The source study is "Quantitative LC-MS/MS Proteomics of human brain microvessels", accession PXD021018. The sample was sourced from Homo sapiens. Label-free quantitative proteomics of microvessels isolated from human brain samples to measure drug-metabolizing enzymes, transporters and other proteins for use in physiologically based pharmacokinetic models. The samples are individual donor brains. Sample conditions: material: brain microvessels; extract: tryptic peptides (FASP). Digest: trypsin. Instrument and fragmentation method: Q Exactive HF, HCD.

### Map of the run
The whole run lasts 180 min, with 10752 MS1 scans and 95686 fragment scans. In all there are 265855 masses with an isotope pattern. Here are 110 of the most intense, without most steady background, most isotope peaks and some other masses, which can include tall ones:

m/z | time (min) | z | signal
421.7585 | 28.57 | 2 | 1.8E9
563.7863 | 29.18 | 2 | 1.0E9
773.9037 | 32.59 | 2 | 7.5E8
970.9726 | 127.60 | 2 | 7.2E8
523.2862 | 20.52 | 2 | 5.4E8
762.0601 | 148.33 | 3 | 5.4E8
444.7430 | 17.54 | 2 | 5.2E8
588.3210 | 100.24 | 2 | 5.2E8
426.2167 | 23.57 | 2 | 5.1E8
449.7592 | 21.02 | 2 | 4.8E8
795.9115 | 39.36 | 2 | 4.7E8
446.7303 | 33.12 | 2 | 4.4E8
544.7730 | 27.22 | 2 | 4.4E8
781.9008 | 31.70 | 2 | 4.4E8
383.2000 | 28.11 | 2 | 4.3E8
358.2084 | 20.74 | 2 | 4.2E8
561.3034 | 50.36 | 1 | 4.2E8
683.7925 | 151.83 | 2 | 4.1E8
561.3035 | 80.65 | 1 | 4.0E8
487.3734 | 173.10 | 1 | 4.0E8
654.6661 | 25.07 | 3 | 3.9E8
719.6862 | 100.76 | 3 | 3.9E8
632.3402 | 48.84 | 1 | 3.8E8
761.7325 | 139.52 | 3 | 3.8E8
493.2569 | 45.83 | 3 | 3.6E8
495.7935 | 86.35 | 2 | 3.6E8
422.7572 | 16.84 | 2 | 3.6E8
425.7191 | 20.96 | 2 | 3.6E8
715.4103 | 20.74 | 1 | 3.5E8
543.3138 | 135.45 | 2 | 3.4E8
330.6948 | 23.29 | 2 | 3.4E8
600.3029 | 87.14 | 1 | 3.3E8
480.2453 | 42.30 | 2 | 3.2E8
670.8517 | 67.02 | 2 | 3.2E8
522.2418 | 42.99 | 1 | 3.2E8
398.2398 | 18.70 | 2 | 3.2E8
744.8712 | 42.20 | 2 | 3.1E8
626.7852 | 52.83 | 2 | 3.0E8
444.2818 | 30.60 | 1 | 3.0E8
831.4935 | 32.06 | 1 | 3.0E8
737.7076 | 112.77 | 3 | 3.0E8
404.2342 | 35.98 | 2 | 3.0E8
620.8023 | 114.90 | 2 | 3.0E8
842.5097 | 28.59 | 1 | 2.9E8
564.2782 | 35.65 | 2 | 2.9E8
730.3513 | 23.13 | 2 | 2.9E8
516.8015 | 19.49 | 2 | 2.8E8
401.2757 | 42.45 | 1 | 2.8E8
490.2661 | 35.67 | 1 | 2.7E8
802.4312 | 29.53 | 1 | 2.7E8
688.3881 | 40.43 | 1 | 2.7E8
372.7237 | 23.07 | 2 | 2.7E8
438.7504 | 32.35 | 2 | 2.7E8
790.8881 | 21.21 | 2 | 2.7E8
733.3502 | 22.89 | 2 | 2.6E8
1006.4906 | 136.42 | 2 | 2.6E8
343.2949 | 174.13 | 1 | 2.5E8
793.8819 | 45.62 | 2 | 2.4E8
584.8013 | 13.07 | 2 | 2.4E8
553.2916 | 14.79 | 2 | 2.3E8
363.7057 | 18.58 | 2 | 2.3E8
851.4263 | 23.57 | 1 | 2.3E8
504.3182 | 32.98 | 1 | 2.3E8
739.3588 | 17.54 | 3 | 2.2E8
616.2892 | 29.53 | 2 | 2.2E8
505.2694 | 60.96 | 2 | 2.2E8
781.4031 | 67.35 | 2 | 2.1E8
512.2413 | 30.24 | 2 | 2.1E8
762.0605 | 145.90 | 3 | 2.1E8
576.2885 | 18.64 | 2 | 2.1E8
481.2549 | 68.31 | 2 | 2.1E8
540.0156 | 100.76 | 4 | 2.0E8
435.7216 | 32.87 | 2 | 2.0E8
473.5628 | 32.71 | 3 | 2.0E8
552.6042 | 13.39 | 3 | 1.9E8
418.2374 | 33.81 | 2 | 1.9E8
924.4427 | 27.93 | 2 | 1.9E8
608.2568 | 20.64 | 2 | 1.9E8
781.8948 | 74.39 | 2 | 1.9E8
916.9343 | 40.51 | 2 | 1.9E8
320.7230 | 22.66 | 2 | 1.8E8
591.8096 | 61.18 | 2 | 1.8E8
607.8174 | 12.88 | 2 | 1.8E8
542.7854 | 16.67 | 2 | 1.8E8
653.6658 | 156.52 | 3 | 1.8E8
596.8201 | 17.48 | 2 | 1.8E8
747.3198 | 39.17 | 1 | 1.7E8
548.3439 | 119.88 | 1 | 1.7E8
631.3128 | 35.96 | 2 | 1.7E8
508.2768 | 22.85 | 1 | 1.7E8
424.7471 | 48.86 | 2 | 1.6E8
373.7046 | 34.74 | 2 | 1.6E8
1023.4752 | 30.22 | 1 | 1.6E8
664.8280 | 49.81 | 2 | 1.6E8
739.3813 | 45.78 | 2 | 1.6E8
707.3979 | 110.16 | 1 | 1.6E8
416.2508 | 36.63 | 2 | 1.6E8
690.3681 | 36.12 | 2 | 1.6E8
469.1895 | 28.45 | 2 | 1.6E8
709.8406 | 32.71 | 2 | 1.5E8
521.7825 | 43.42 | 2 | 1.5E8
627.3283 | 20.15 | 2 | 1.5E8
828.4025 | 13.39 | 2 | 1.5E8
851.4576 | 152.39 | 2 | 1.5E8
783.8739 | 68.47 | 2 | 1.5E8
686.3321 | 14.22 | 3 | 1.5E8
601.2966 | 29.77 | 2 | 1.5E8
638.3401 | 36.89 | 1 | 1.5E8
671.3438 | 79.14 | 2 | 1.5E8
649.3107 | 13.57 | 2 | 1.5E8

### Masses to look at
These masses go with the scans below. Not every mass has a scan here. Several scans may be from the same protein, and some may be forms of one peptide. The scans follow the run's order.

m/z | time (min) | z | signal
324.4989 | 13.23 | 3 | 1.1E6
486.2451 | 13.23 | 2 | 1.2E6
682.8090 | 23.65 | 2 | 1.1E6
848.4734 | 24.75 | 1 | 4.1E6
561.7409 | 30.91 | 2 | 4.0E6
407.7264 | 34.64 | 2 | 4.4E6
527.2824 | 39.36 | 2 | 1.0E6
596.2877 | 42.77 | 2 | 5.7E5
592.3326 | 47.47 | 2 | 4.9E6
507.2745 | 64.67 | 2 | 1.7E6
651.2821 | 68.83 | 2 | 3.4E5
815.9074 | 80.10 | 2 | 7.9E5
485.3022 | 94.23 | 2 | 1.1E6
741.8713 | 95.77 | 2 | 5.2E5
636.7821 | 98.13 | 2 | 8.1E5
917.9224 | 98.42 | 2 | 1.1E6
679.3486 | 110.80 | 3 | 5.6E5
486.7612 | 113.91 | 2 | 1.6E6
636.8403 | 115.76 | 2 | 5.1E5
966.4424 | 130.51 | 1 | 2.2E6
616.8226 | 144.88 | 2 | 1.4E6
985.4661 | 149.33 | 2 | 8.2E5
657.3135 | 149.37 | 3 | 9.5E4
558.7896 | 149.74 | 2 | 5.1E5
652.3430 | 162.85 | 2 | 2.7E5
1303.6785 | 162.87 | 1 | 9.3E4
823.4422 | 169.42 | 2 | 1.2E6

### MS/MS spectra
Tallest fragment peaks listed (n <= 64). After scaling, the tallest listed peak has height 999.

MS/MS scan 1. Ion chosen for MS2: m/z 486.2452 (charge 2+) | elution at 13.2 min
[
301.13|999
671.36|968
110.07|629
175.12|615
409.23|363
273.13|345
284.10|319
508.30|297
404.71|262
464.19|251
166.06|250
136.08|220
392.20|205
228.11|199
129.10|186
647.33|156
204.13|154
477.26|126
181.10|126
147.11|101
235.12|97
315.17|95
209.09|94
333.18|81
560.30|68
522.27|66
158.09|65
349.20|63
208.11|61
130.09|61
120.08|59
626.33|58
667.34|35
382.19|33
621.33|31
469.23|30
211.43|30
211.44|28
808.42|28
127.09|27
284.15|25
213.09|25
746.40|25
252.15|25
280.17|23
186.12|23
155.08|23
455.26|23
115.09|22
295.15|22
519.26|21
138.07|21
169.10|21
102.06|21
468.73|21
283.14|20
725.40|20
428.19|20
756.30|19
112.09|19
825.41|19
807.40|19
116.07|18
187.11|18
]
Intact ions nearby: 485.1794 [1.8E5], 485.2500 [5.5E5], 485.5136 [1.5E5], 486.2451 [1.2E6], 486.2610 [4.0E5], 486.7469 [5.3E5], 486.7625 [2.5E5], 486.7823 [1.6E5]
Match: YHYVPHR - confident
Labelled peaks:
175.12  y1
409.23  y3
508.30  y4
671.36  y5
808.42  y6
404.71  y6++
301.13  b2
464.19  b3
158.09  y1-NH3
295.15  y2-NH3
392.20  y3-NH3
273.13  a2
235.12  internal-PH
110.07  imm(H)
112.09  imm(R-NH3)
136.08  imm(Y)

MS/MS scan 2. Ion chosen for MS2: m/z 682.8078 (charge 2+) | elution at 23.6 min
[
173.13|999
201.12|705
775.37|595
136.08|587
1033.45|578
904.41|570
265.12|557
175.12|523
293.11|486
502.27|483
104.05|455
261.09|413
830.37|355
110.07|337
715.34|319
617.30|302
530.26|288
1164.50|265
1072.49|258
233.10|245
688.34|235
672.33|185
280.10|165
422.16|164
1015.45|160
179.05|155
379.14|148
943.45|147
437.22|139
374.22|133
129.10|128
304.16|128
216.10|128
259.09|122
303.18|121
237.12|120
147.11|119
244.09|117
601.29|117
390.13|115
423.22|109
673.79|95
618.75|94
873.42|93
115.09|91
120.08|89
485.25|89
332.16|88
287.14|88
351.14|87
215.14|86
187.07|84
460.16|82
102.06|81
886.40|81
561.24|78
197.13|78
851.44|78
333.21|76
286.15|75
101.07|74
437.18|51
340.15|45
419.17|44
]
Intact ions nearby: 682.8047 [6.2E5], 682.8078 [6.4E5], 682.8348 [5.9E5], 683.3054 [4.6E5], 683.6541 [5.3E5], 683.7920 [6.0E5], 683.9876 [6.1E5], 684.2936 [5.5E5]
Match: SLMEESADQAQR - confident
Labelled peaks:
175.12  y1
303.18  y2
374.22  y3
502.27  y4
617.30  y5
688.34  y6
775.37  y7
904.41  y8
1033.45  y9
1164.50  y10
201.12  b2
332.16  b3
286.15  y2-NH3
485.25  y4-NH3
886.40  y8-H2O
1015.45  y9-H2O
173.13  a2
187.07  internal-AD
216.10  internal-DQ-CO
233.10  internal-ME-CO
244.09  internal-DQ
259.09  internal-EE
261.09  internal-ME
390.13  internal-MEE
101.07  imm(Q)
102.06  imm(E)
104.05  imm(M)

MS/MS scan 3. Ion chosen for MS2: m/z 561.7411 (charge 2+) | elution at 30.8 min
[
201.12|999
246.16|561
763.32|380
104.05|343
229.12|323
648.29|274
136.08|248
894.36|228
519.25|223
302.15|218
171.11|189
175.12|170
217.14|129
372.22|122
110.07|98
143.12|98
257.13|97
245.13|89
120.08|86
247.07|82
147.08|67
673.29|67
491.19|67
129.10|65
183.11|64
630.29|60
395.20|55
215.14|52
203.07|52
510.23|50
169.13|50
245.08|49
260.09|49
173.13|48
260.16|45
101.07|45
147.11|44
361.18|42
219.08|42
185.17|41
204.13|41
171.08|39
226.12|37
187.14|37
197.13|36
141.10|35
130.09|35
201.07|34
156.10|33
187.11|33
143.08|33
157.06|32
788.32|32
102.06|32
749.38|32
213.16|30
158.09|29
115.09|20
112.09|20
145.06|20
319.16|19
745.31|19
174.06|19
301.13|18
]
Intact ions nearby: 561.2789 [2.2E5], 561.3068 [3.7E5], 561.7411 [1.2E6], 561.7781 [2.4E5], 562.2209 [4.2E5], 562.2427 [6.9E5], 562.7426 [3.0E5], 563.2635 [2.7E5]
Match: DLMDEGTDAR - confident
Labelled peaks:
175.12  y1
246.16  y2
361.18  y3
519.25  y5
648.29  y6
763.32  y7
894.36  y8
229.12  b2
158.09  y1-NH3
630.29  y6-H2O
745.31  y7-H2O
201.12  a2
217.14  internal-LM-CO
219.08  internal-MD-CO
245.08  internal-DE
245.13  internal-LM
247.07  internal-MD
102.06  imm(E)
104.05  imm(M)
112.09  imm(R-NH3)

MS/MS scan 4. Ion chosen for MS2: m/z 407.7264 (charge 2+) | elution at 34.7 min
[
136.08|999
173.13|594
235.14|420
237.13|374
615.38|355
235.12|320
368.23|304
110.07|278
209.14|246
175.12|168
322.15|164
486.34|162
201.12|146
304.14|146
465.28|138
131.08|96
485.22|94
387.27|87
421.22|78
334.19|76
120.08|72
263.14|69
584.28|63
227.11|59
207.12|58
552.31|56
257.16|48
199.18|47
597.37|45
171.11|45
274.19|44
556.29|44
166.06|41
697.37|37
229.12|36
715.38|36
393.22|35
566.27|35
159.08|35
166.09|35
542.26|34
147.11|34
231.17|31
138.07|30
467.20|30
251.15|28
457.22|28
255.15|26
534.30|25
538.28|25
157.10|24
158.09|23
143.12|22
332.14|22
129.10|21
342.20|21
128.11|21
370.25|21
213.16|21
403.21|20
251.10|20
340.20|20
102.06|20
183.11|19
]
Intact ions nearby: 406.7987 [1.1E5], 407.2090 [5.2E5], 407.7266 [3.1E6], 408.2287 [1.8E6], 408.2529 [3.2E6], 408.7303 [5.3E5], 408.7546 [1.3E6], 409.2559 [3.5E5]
Match: VYSPHVL - fairly confident
Labelled peaks:
231.17  y2
368.23  y3
465.28  y4
552.31  y5
715.38  y6
263.14  b2
584.28  b5
213.16  y2-H2O
534.30  y5-H2O
697.37  y6-H2O
566.27  b5-H2O
235.14  a2
556.29  a5
304.14  internal-SPH-H2O
322.15  internal-SPH
334.19  internal-PHV
421.22  internal-SPHV
485.22  internal-YSPH
110.07  imm(H)
136.08  imm(Y)

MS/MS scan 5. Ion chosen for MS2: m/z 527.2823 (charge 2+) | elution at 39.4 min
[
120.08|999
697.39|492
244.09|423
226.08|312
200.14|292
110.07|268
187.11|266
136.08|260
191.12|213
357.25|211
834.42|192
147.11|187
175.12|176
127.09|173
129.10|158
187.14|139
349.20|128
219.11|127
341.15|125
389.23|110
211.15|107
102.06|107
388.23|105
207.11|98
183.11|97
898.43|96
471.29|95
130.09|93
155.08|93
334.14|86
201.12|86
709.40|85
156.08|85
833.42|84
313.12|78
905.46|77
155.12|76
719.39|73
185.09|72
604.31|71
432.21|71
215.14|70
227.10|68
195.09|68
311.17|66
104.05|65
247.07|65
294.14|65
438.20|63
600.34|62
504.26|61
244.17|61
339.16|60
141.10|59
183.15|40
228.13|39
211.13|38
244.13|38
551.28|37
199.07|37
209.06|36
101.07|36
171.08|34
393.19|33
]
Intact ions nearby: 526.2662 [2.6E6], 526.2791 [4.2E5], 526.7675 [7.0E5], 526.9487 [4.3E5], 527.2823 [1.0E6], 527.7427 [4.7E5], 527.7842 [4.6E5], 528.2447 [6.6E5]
Match: ENIPENPLK - confident
Labelled peaks:
147.11  y1
357.25  y3
471.29  y4
600.34  y5
697.39  y6
349.20  y6++
244.09  b2
129.10  y1-H2O
130.09  y1-NH3
226.08  b2-H2O
339.16  b3-H2O
102.06  a1
341.15  internal-PEN
438.20  internal-PENP
551.28  internal-PENPL

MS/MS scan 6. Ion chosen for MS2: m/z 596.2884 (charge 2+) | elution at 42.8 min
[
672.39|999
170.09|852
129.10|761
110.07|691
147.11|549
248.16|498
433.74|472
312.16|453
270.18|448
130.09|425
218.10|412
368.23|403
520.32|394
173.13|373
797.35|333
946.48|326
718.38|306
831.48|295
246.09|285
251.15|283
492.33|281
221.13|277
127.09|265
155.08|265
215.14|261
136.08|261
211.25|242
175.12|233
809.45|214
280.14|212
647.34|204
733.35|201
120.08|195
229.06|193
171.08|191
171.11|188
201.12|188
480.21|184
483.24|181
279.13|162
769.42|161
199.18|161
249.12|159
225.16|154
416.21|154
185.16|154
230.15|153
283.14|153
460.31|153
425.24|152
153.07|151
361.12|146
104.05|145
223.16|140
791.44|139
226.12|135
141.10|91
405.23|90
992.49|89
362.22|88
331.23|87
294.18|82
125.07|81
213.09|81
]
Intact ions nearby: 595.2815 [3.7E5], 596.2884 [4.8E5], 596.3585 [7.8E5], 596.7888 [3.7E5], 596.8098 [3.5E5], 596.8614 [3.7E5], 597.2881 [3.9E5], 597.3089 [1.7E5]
Match: NMDLANSDALK - confident
Labelled peaks:
147.11  y1
331.23  y3
647.34  y6
946.48  y9
246.09  b2
361.12  b3
129.10  y1-H2O
130.09  y1-NH3
229.06  b2-NH3
218.10  a2
104.05  imm(M)

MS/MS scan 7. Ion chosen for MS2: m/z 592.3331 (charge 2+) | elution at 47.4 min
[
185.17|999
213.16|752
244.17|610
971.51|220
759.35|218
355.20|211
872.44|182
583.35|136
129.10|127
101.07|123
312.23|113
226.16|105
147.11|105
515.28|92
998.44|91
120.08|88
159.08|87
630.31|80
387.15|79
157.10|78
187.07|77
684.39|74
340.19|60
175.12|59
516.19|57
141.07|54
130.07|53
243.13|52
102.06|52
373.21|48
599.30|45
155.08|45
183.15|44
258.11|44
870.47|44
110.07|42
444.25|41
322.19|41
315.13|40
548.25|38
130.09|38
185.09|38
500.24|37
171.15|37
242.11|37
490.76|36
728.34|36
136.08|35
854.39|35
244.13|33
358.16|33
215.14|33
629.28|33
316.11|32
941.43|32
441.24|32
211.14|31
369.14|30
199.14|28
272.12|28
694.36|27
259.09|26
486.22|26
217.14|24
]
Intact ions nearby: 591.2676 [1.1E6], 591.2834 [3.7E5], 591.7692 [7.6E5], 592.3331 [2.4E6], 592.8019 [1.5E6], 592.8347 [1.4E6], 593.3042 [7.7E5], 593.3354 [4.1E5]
Match: LVVIEDAAEPK - confident
Labelled peaks:
147.11  y1
244.17  y2
373.21  y3
444.25  y4
515.28  y5
630.31  y6
759.35  y7
872.44  y8
971.51  y9
213.16  b2
312.23  b3
129.10  y1-H2O
130.09  y1-NH3
226.16  y2-H2O
355.20  y3-H2O
185.17  a2
159.08  internal-DA-CO
171.15  internal-VV-CO
187.07  internal-DA
199.14  internal-VV
215.14  internal-IE-CO
243.13  internal-IE
258.11  internal-DAA
272.12  internal-AAE
316.11  internal-EDA
358.16  internal-IED
387.15  internal-EDAA
102.06  imm(E)

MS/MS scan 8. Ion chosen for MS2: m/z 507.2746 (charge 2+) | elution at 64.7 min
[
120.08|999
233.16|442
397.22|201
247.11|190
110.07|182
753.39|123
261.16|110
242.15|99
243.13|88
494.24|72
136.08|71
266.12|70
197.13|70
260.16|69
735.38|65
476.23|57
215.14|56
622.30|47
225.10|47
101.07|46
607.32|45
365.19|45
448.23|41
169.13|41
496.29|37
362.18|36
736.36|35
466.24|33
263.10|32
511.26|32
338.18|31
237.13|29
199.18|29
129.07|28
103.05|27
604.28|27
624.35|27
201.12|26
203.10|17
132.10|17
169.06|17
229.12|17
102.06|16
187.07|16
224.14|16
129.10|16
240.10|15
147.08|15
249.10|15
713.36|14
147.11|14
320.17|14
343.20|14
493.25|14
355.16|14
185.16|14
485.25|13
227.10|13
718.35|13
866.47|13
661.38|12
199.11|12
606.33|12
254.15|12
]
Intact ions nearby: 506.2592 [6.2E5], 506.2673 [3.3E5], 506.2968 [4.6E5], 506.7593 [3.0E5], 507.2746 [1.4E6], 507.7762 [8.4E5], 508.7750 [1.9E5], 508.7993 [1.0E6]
Match: FLEQVHQL - confident
Labelled peaks:
132.10  y1
260.16  y2
397.22  y3
496.29  y4
624.35  y5
753.39  y6
866.47  y7
261.16  b2
242.15  y2-H2O
243.13  y2-NH3
607.32  y5-NH3
735.38  y6-H2O
233.16  a2
237.13  internal-VH
266.12  internal-HQ
365.19  internal-QVH
493.25  internal-QVHQ
494.24  internal-EQVH
101.07  imm(Q)
102.06  imm(E)
110.07  imm(H)
120.08  imm(F)

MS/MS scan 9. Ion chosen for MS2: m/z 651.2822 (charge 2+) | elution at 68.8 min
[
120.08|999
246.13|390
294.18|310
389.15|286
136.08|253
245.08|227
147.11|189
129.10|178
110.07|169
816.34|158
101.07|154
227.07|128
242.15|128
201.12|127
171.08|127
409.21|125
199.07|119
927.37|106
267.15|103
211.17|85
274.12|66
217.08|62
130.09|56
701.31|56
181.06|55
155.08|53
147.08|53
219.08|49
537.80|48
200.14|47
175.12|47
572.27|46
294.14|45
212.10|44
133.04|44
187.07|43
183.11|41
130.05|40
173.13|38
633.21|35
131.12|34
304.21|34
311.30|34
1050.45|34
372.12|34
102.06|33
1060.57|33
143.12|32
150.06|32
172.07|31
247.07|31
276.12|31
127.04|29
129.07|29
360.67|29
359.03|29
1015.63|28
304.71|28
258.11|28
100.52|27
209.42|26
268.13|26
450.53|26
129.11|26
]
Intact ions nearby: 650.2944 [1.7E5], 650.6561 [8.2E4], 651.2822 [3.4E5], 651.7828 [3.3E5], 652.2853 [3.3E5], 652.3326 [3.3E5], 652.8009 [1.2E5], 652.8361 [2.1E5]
Match: EDLQDEYDFK - confident
Labelled peaks:
147.11  y1
294.18  y2
409.21  y3
572.27  y4
701.31  y5
816.34  y6
245.08  b2
129.10  y1-H2O
130.09  y1-NH3
927.37  y7-NH3
227.07  b2-H2O
102.06  a1
217.08  a2
242.15  internal-LQ
101.07  imm(Q)
120.08  imm(F)
136.08  imm(Y)

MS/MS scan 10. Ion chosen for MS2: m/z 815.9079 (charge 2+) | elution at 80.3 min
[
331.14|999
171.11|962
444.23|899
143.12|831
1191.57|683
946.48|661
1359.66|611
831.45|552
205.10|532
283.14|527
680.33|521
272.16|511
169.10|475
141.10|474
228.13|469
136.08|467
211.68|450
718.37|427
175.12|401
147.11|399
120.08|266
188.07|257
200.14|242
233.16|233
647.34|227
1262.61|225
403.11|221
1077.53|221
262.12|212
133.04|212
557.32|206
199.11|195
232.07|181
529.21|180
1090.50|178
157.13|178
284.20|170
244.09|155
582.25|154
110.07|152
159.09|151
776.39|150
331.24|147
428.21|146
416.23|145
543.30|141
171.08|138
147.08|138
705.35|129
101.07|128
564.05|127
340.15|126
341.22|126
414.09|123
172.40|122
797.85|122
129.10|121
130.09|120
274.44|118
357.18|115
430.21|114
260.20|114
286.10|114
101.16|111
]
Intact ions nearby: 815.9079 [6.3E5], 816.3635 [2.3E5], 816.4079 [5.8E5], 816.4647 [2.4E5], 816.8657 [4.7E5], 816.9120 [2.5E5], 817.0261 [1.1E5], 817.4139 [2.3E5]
Relative to scan 6, this peptide measures about 439.24 Da heavier. Shared peaks include that scan's y1, y3, y6 and y9.
Match: AVTPANMDLANSDALK - confident
Labelled peaks:
147.11  y1
260.20  y2
331.24  y3
647.34  y6
718.37  y7
831.45  y8
416.23  y8++
946.48  y9
1077.53  y10
1191.57  y11
1262.61  y12
1359.66  y13
680.33  y13++
171.11  b2
272.16  b3
129.10  y1-H2O
130.09  y1-NH3
143.12  a2
283.14  internal-PAN
529.21  internal-PANMD

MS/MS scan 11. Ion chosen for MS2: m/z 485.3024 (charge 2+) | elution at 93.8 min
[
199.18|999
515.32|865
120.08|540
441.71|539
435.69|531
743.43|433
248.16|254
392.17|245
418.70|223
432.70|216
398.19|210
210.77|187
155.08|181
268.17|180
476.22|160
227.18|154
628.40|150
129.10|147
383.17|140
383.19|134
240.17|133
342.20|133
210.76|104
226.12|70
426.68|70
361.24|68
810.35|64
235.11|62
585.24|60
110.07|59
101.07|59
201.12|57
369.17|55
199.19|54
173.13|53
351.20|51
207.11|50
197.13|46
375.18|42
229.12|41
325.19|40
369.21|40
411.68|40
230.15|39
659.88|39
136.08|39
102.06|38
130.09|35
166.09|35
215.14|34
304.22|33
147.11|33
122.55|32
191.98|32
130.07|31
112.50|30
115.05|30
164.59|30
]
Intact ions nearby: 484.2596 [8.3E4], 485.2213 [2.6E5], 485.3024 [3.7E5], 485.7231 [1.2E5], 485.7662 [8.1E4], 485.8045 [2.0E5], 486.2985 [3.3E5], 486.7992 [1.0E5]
Match: LIDLPGITK - confident
Labelled peaks:
147.11  y1
248.16  y2
361.24  y3
515.32  y5
628.40  y6
743.43  y7
227.18  b2
342.20  b3
129.10  y1-H2O
130.09  y1-NH3
230.15  y2-H2O
201.12  y4-NH3++
199.18  a2
268.17  internal-LPG
369.21  internal-PGIT
383.19  internal-DLPG

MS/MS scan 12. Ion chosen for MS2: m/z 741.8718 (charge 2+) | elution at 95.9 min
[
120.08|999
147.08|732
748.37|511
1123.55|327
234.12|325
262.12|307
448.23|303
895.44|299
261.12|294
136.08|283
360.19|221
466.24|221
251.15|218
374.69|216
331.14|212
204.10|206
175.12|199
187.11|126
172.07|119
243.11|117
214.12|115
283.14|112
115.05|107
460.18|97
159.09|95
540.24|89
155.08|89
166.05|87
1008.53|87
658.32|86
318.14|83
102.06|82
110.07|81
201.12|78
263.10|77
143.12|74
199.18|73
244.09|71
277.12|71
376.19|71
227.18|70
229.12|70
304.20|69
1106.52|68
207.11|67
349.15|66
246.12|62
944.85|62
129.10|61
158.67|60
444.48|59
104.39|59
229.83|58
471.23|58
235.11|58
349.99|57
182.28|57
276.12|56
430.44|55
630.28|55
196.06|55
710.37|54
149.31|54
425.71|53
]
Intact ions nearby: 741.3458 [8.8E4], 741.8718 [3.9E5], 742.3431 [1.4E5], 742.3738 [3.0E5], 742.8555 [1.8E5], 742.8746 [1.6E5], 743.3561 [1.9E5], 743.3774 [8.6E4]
Match: LHGGTPANFLDVGGGA - confident
Labelled peaks:
147.08  y2
204.10  y3
261.12  y4
360.19  y5
251.15  b2
466.24  b5
748.37  b8
374.69  b8++
895.44  b9
448.23  b9++
1008.53  b10
1123.55  b11
243.11  y4-H2O
1106.52  b11-NH3
115.05  internal-GG
172.07  internal-GGG
201.12  internal-LD-CO
214.12  internal-VGG
229.12  internal-LD
234.12  internal-NF-CO
262.12  internal-NF
283.14  internal-PAN
376.19  internal-FLD
658.32  internal-PANFLD
110.07  imm(H)
120.08  imm(F)

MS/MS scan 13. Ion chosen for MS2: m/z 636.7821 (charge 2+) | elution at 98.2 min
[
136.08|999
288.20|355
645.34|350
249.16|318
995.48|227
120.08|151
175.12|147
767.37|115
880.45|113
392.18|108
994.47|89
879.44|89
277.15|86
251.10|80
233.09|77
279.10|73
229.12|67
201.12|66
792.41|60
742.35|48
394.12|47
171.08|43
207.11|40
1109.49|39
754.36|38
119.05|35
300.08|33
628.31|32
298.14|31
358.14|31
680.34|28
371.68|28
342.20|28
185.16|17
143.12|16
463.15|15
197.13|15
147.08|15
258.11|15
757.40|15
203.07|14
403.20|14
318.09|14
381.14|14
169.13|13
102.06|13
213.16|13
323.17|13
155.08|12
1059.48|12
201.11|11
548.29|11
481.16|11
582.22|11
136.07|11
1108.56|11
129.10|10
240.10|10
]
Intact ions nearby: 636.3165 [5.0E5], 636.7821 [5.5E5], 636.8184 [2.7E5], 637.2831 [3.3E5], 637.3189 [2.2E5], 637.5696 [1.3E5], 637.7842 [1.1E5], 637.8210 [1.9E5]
Match: YDDSFPMEIR - confident
Labelled peaks:
175.12  y1
288.20  y2
548.29  y4
645.34  y5
323.17  y5++
792.41  y6
879.44  y7
994.47  y8
1109.49  y9
279.10  b2
394.12  b3
481.16  b4
628.31  y5-NH3
463.15  b4-H2O
251.10  a2
203.07  internal-DS
300.08  internal-DDS-H2O
318.09  internal-DDS
358.14  internal-PME
102.06  imm(E)
120.08  imm(F)
136.08  imm(Y)

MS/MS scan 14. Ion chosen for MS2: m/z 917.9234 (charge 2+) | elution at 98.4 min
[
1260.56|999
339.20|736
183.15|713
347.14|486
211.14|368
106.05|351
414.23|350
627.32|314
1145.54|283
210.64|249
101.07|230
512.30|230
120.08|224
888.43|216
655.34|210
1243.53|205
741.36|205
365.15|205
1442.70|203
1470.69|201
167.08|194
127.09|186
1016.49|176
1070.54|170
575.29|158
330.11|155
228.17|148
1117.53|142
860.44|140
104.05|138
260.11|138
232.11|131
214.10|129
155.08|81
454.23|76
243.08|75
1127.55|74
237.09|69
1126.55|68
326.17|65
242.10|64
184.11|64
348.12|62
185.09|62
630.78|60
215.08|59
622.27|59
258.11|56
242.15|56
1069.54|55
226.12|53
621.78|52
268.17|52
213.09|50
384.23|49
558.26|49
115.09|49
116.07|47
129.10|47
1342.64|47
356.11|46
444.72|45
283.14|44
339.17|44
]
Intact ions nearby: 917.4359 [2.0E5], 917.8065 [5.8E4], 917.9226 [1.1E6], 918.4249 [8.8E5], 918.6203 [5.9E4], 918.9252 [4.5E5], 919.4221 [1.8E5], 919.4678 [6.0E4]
Match: RNLQDNFQEDPIQMS - confident
Labelled peaks:
106.05  y1
237.09  y2
365.15  y3
575.29  y5
384.23  b3
512.30  b4
627.32  b5
741.36  b6
888.43  b7
444.72  b7++
1016.49  b8
1145.54  b9
1260.56  b10
630.78  b10++
1470.69  b12
347.14  y3-H2O
348.12  y3-NH3
558.26  y5-NH3
1243.53  b10-NH3
621.78  b10-H2O++
622.27  b10-NH3++
860.44  a7
1117.53  a9
1442.70  a12
183.15  internal-PI-CO
185.09  internal-DP-CO
211.14  internal-PI
213.09  internal-DP
232.11  internal-QM-CO
242.15  internal-LQ
258.11  internal-QE
260.11  internal-QM
326.17  internal-DPI
339.20  internal-PIQ
454.23  internal-DPIQ
101.07  imm(Q)
104.05  imm(M)
120.08  imm(F)

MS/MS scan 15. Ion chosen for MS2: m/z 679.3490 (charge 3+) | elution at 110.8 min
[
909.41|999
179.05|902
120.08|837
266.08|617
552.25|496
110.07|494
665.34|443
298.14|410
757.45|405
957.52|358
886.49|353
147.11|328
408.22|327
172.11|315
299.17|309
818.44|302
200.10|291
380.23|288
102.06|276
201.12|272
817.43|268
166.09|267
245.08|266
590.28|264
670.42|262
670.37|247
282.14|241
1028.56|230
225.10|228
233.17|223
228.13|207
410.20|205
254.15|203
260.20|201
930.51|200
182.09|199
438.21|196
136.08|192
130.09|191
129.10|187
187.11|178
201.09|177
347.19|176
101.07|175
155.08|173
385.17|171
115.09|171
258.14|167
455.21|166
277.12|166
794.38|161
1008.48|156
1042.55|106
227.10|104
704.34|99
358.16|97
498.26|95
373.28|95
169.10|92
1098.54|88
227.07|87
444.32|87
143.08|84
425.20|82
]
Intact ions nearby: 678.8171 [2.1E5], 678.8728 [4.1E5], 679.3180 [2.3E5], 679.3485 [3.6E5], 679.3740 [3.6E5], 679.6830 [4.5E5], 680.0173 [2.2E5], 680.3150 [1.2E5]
Match: SHGGVNIEDVAAESPEAIIK - confident
Labelled peaks:
147.11  y1
260.20  y2
373.28  y3
444.32  y4
670.42  y6
757.45  y7
886.49  y8
957.52  y9
1028.56  y10
225.10  b2
438.21  b5
552.25  b6
665.34  b7
794.38  b8
909.41  b9
455.21  b9++
1008.48  b10
129.10  y1-H2O
130.09  y1-NH3
298.14  internal-PEA
358.16  internal-IED
385.17  internal-AESP
102.06  imm(E)
110.07  imm(H)

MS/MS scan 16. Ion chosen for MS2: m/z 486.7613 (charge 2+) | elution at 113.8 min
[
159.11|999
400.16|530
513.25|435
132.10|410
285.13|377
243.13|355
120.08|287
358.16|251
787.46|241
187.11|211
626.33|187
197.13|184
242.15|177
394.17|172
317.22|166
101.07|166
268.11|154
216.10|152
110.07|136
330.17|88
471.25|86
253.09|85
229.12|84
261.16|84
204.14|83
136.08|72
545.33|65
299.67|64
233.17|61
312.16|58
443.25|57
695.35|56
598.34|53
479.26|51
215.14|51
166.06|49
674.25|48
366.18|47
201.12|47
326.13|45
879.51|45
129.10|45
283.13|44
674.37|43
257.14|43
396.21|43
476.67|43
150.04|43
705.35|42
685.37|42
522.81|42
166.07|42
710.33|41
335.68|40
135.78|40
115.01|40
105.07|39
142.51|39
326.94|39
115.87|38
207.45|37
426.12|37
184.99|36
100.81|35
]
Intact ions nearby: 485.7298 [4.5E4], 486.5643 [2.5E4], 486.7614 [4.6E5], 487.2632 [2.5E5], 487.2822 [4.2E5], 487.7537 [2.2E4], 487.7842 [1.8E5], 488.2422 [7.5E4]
Match: FHDLLSQL - confident
Labelled peaks:
132.10  y1
285.13  b2
400.16  b3
513.25  b4
626.33  b5
242.15  y2-H2O
243.13  y2-NH3
330.17  y3-NH3
443.25  y4-NH3
695.35  b6-H2O
257.14  a2
598.34  a5
366.18  internal-HDL
479.26  internal-HDLL
101.07  imm(Q)
110.07  imm(H)
120.08  imm(F)

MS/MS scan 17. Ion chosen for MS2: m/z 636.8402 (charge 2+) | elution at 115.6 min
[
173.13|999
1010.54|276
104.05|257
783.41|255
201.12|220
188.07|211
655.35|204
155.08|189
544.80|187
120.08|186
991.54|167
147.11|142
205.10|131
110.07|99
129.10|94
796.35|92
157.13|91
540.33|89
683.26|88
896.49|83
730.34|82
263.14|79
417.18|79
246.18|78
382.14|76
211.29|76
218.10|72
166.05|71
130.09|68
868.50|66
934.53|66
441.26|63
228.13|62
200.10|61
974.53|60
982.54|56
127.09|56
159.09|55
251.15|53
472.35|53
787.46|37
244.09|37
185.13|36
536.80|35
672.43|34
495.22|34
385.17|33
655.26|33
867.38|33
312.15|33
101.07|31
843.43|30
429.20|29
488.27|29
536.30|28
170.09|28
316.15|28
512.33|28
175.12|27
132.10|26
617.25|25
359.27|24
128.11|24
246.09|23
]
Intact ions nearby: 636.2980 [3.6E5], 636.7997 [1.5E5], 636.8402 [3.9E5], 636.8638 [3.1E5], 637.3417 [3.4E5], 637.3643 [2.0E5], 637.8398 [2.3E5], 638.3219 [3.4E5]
Match: RGLNVDQLNML - confident
Labelled peaks:
132.10  y1
263.14  y2
441.26  b4
540.33  b5
655.35  b6
783.41  b7
896.49  b8
1010.54  b9
512.33  a5
868.50  a8
982.54  a9
101.07  imm(Q)
104.05  imm(M)

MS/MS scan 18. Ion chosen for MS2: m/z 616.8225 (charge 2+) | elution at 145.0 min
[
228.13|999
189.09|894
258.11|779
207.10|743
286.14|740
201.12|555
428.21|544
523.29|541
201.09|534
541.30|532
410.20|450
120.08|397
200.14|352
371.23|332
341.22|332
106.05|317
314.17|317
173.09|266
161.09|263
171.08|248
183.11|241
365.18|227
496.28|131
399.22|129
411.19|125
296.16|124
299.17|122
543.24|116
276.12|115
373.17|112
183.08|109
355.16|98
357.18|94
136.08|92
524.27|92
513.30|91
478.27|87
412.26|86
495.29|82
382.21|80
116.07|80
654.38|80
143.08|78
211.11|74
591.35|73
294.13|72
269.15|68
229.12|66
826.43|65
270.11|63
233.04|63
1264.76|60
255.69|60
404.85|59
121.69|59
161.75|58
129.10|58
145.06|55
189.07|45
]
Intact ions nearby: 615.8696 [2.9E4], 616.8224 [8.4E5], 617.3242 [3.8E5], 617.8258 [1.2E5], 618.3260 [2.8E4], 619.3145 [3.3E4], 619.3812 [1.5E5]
Match: EALNIIGDISTS - confident
Labelled peaks:
106.05  y1
207.10  y2
294.13  y3
201.09  b2
314.17  b3
428.21  b4
541.30  b5
654.38  b6
826.43  b8
189.09  y2-H2O
276.12  y3-H2O
183.08  b2-H2O
296.16  b3-H2O
410.20  b4-H2O
411.19  b4-NH3
523.29  b5-H2O
524.27  b5-NH3
173.09  a2
513.30  a5
183.11  internal-IS-H2O
200.14  internal-LN-CO
201.12  internal-IS
228.13  internal-LN
229.12  internal-DI
286.14  internal-IGD
299.17  internal-ALN
341.22  internal-LNI
373.17  internal-GDIS
399.22  internal-IIGD
412.26  internal-ALNI

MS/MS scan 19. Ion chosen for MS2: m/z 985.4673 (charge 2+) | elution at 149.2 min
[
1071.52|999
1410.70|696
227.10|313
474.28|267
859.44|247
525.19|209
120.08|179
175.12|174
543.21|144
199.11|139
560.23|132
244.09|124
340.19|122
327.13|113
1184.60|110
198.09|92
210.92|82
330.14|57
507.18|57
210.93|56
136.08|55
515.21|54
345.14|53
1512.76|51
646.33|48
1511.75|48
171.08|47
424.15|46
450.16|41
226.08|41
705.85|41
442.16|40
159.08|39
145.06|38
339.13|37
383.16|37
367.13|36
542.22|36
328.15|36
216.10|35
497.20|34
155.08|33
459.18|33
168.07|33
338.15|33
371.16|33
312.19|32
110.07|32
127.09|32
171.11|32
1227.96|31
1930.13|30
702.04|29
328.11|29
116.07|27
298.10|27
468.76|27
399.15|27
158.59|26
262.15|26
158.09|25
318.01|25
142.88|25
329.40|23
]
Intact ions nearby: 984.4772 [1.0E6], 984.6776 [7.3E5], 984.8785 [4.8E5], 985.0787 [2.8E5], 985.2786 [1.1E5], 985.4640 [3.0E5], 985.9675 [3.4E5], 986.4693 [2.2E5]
Match: GSANETPEIPDNVGDWLR - confident
Labelled peaks:
175.12  y1
474.28  y3
646.33  y5
859.44  y7
1071.52  y9
1184.60  y10
1410.70  y12
705.85  y12++
1511.75  y13
145.06  b2
216.10  b3
330.14  b4
459.18  b5
560.23  b6
158.09  y1-NH3
198.09  b3-H2O
442.16  b5-NH3
542.22  b6-H2O
543.21  b6-NH3
159.08  internal-SA
171.11  internal-TP-CO
199.11  internal-TP
226.08  internal-NE-H2O
227.10  internal-PE
244.09  internal-NE
327.13  internal-PDN
328.15  internal-ETP
340.19  internal-PEI
345.14  internal-NET
1512.76  y13 isotope

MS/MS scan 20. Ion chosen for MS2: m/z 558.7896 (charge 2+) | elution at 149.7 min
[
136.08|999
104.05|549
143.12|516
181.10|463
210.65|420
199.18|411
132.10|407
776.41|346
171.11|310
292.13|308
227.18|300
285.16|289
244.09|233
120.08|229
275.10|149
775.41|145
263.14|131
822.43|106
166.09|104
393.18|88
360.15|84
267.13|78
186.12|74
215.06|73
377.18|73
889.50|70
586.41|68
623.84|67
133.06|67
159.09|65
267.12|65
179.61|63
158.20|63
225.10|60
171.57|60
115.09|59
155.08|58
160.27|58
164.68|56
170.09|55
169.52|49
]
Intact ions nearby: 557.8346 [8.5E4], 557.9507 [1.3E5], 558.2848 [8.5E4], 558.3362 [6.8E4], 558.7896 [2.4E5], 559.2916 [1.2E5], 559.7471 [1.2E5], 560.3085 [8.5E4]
Compared with scan 17, this peptide measures about 156.10 Da lighter. The peaks in common include that scan's y1 and y2. Moved by the same mass: scan 17's b4 to 285.16 (b3 here).
Match: GLNVDQLNML - confident
Labelled peaks:
132.10  y1
263.14  y2
377.18  y3
171.11  b2
285.16  b3
143.12  a2
104.05  imm(M)

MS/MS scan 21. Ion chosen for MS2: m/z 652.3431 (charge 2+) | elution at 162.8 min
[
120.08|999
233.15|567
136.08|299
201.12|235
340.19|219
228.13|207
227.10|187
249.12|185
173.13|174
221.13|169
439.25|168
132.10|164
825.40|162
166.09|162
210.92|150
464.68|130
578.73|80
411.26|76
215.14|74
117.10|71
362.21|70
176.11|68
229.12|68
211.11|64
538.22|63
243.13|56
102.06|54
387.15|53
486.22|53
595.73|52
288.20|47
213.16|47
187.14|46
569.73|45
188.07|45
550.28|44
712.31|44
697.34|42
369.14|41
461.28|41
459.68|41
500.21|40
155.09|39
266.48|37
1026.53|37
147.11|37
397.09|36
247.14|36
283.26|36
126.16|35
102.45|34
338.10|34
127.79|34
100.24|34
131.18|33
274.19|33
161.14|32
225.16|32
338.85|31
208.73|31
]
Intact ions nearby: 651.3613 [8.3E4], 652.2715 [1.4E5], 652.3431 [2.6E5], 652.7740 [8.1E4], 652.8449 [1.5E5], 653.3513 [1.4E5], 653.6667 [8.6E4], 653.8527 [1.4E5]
Match: VQEEPELVFTL - confident
Labelled peaks:
132.10  y1
233.15  y2
228.13  b2
486.22  b4
712.31  b6
825.40  b7
215.14  y2-H2O
362.21  y3-H2O
461.28  y4-H2O
211.11  b2-NH3
340.19  internal-PEL
369.14  internal-QEE-H2O
387.15  internal-QEE
439.25  internal-PELV
102.06  imm(E)
120.08  imm(F)

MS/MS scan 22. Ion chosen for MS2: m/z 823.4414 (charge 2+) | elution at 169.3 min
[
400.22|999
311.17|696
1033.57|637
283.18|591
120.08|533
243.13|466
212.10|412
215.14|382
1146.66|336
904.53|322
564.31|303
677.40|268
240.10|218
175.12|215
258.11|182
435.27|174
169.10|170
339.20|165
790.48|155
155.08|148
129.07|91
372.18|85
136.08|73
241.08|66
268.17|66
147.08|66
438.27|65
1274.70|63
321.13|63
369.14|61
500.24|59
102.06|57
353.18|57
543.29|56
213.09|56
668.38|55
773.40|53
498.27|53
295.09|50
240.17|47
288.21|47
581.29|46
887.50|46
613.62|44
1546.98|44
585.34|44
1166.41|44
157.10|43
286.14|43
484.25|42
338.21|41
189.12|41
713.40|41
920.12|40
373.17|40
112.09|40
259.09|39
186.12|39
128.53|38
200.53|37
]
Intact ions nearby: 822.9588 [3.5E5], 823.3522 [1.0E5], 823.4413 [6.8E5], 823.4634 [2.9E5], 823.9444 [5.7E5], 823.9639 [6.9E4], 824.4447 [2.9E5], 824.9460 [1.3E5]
Match: LEEQLENLIEFIR - confident
Labelled peaks:
175.12  y1
288.21  y2
435.27  y3
564.31  y4
677.40  y5
790.48  y6
904.53  y7
1033.57  y8
1146.66  y9
1274.70  y10
243.13  b2
372.18  b3
500.24  b4
887.50  y7-NH3
215.14  a2
240.10  internal-EQ-H2O
241.08  internal-EE-H2O
258.11  internal-EQ
259.09  internal-EE
102.06  imm(E)
112.09  imm(R-NH3)
120.08  imm(F)

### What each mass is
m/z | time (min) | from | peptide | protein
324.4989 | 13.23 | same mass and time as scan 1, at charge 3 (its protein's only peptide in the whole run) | YHYVPHR | MEPE (rests on one peptide)
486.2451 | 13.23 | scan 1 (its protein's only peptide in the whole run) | YHYVPHR | MEPE (rests on one peptide)
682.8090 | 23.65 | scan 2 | SLMEESADQAQR | DNM2
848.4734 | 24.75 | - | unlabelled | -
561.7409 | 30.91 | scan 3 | DLMDEGTDAR | DNM2 (or a close relative)
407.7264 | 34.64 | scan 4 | VYSPHVL | DNM2 (or a close relative)
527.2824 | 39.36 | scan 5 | ENIPENPLK | STAT1 (or a close relative)
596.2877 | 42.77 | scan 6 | NMDLANSDALK | DNM2
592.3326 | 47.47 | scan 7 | LVVIEDAAEPK | PALM
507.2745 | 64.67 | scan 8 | FLEQVHQL | STAT1
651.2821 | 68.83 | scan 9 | EDLQDEYDFK | STAT1
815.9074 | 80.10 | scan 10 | AVTPANMDLANSDALK | DNM2
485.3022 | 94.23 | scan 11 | LIDLPGITK | DNM2 (or a close relative)
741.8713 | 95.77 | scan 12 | LHGGTPANFLDVGGGA | SUCLA2
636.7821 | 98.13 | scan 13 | YDDSFPMEIR | STAT1
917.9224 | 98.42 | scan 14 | RNLQDNFQEDPIQMS | STAT1
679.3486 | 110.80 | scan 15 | SHGGVNIEDVAAESPEAIIK | SUCLA2
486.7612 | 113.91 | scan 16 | FHDLLSQL | STAT1
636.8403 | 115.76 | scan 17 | RGLNVDQLNML | STAT1
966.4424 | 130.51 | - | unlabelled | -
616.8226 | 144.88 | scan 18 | EALNIIGDISTS | DNM2
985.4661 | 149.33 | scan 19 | GSANETPEIPDNVGDWLR | TOMM6
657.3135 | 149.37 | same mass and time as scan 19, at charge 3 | GSANETPEIPDNVGDWLR | TOMM6
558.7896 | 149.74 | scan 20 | GLNVDQLNML | STAT1
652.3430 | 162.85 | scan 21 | VQEEPELVFTL | FKBP8
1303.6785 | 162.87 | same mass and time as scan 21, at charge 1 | VQEEPELVFTL | FKBP8
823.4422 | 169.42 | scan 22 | LEEQLENLIEFIR | PMVK

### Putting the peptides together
- Scans 2, 3, 4, 6, 10, 11 and 18: 7 peptides of Dynamin-2 (DNM2, P50570). These scans cover residues 124-130, 134-142, 173-188, 208-217, 707-718 and 731-742 of its 870 residues. 3 of the peptides could also come from a close relative.
- Scans 5, 8, 9, 13, 14, 16, 17 and 20: 8 peptides of Signal transducer and activator of transcription 1-alpha/beta (STAT1, P42224). These scans cover residues 14-31, 57-64, 88-102, 164-173, 512-522 and 657-665 of its 750 residues. 1 of the peptides could also come from a close relative.
- Scans 12 and 15: 2 peptides of Succinate--CoA ligase [ADP-forming] subunit beta, mitochondrial (SUCLA2, Q9P2R7). These scans cover residues 186-205 and 337-352 of its 463 residues.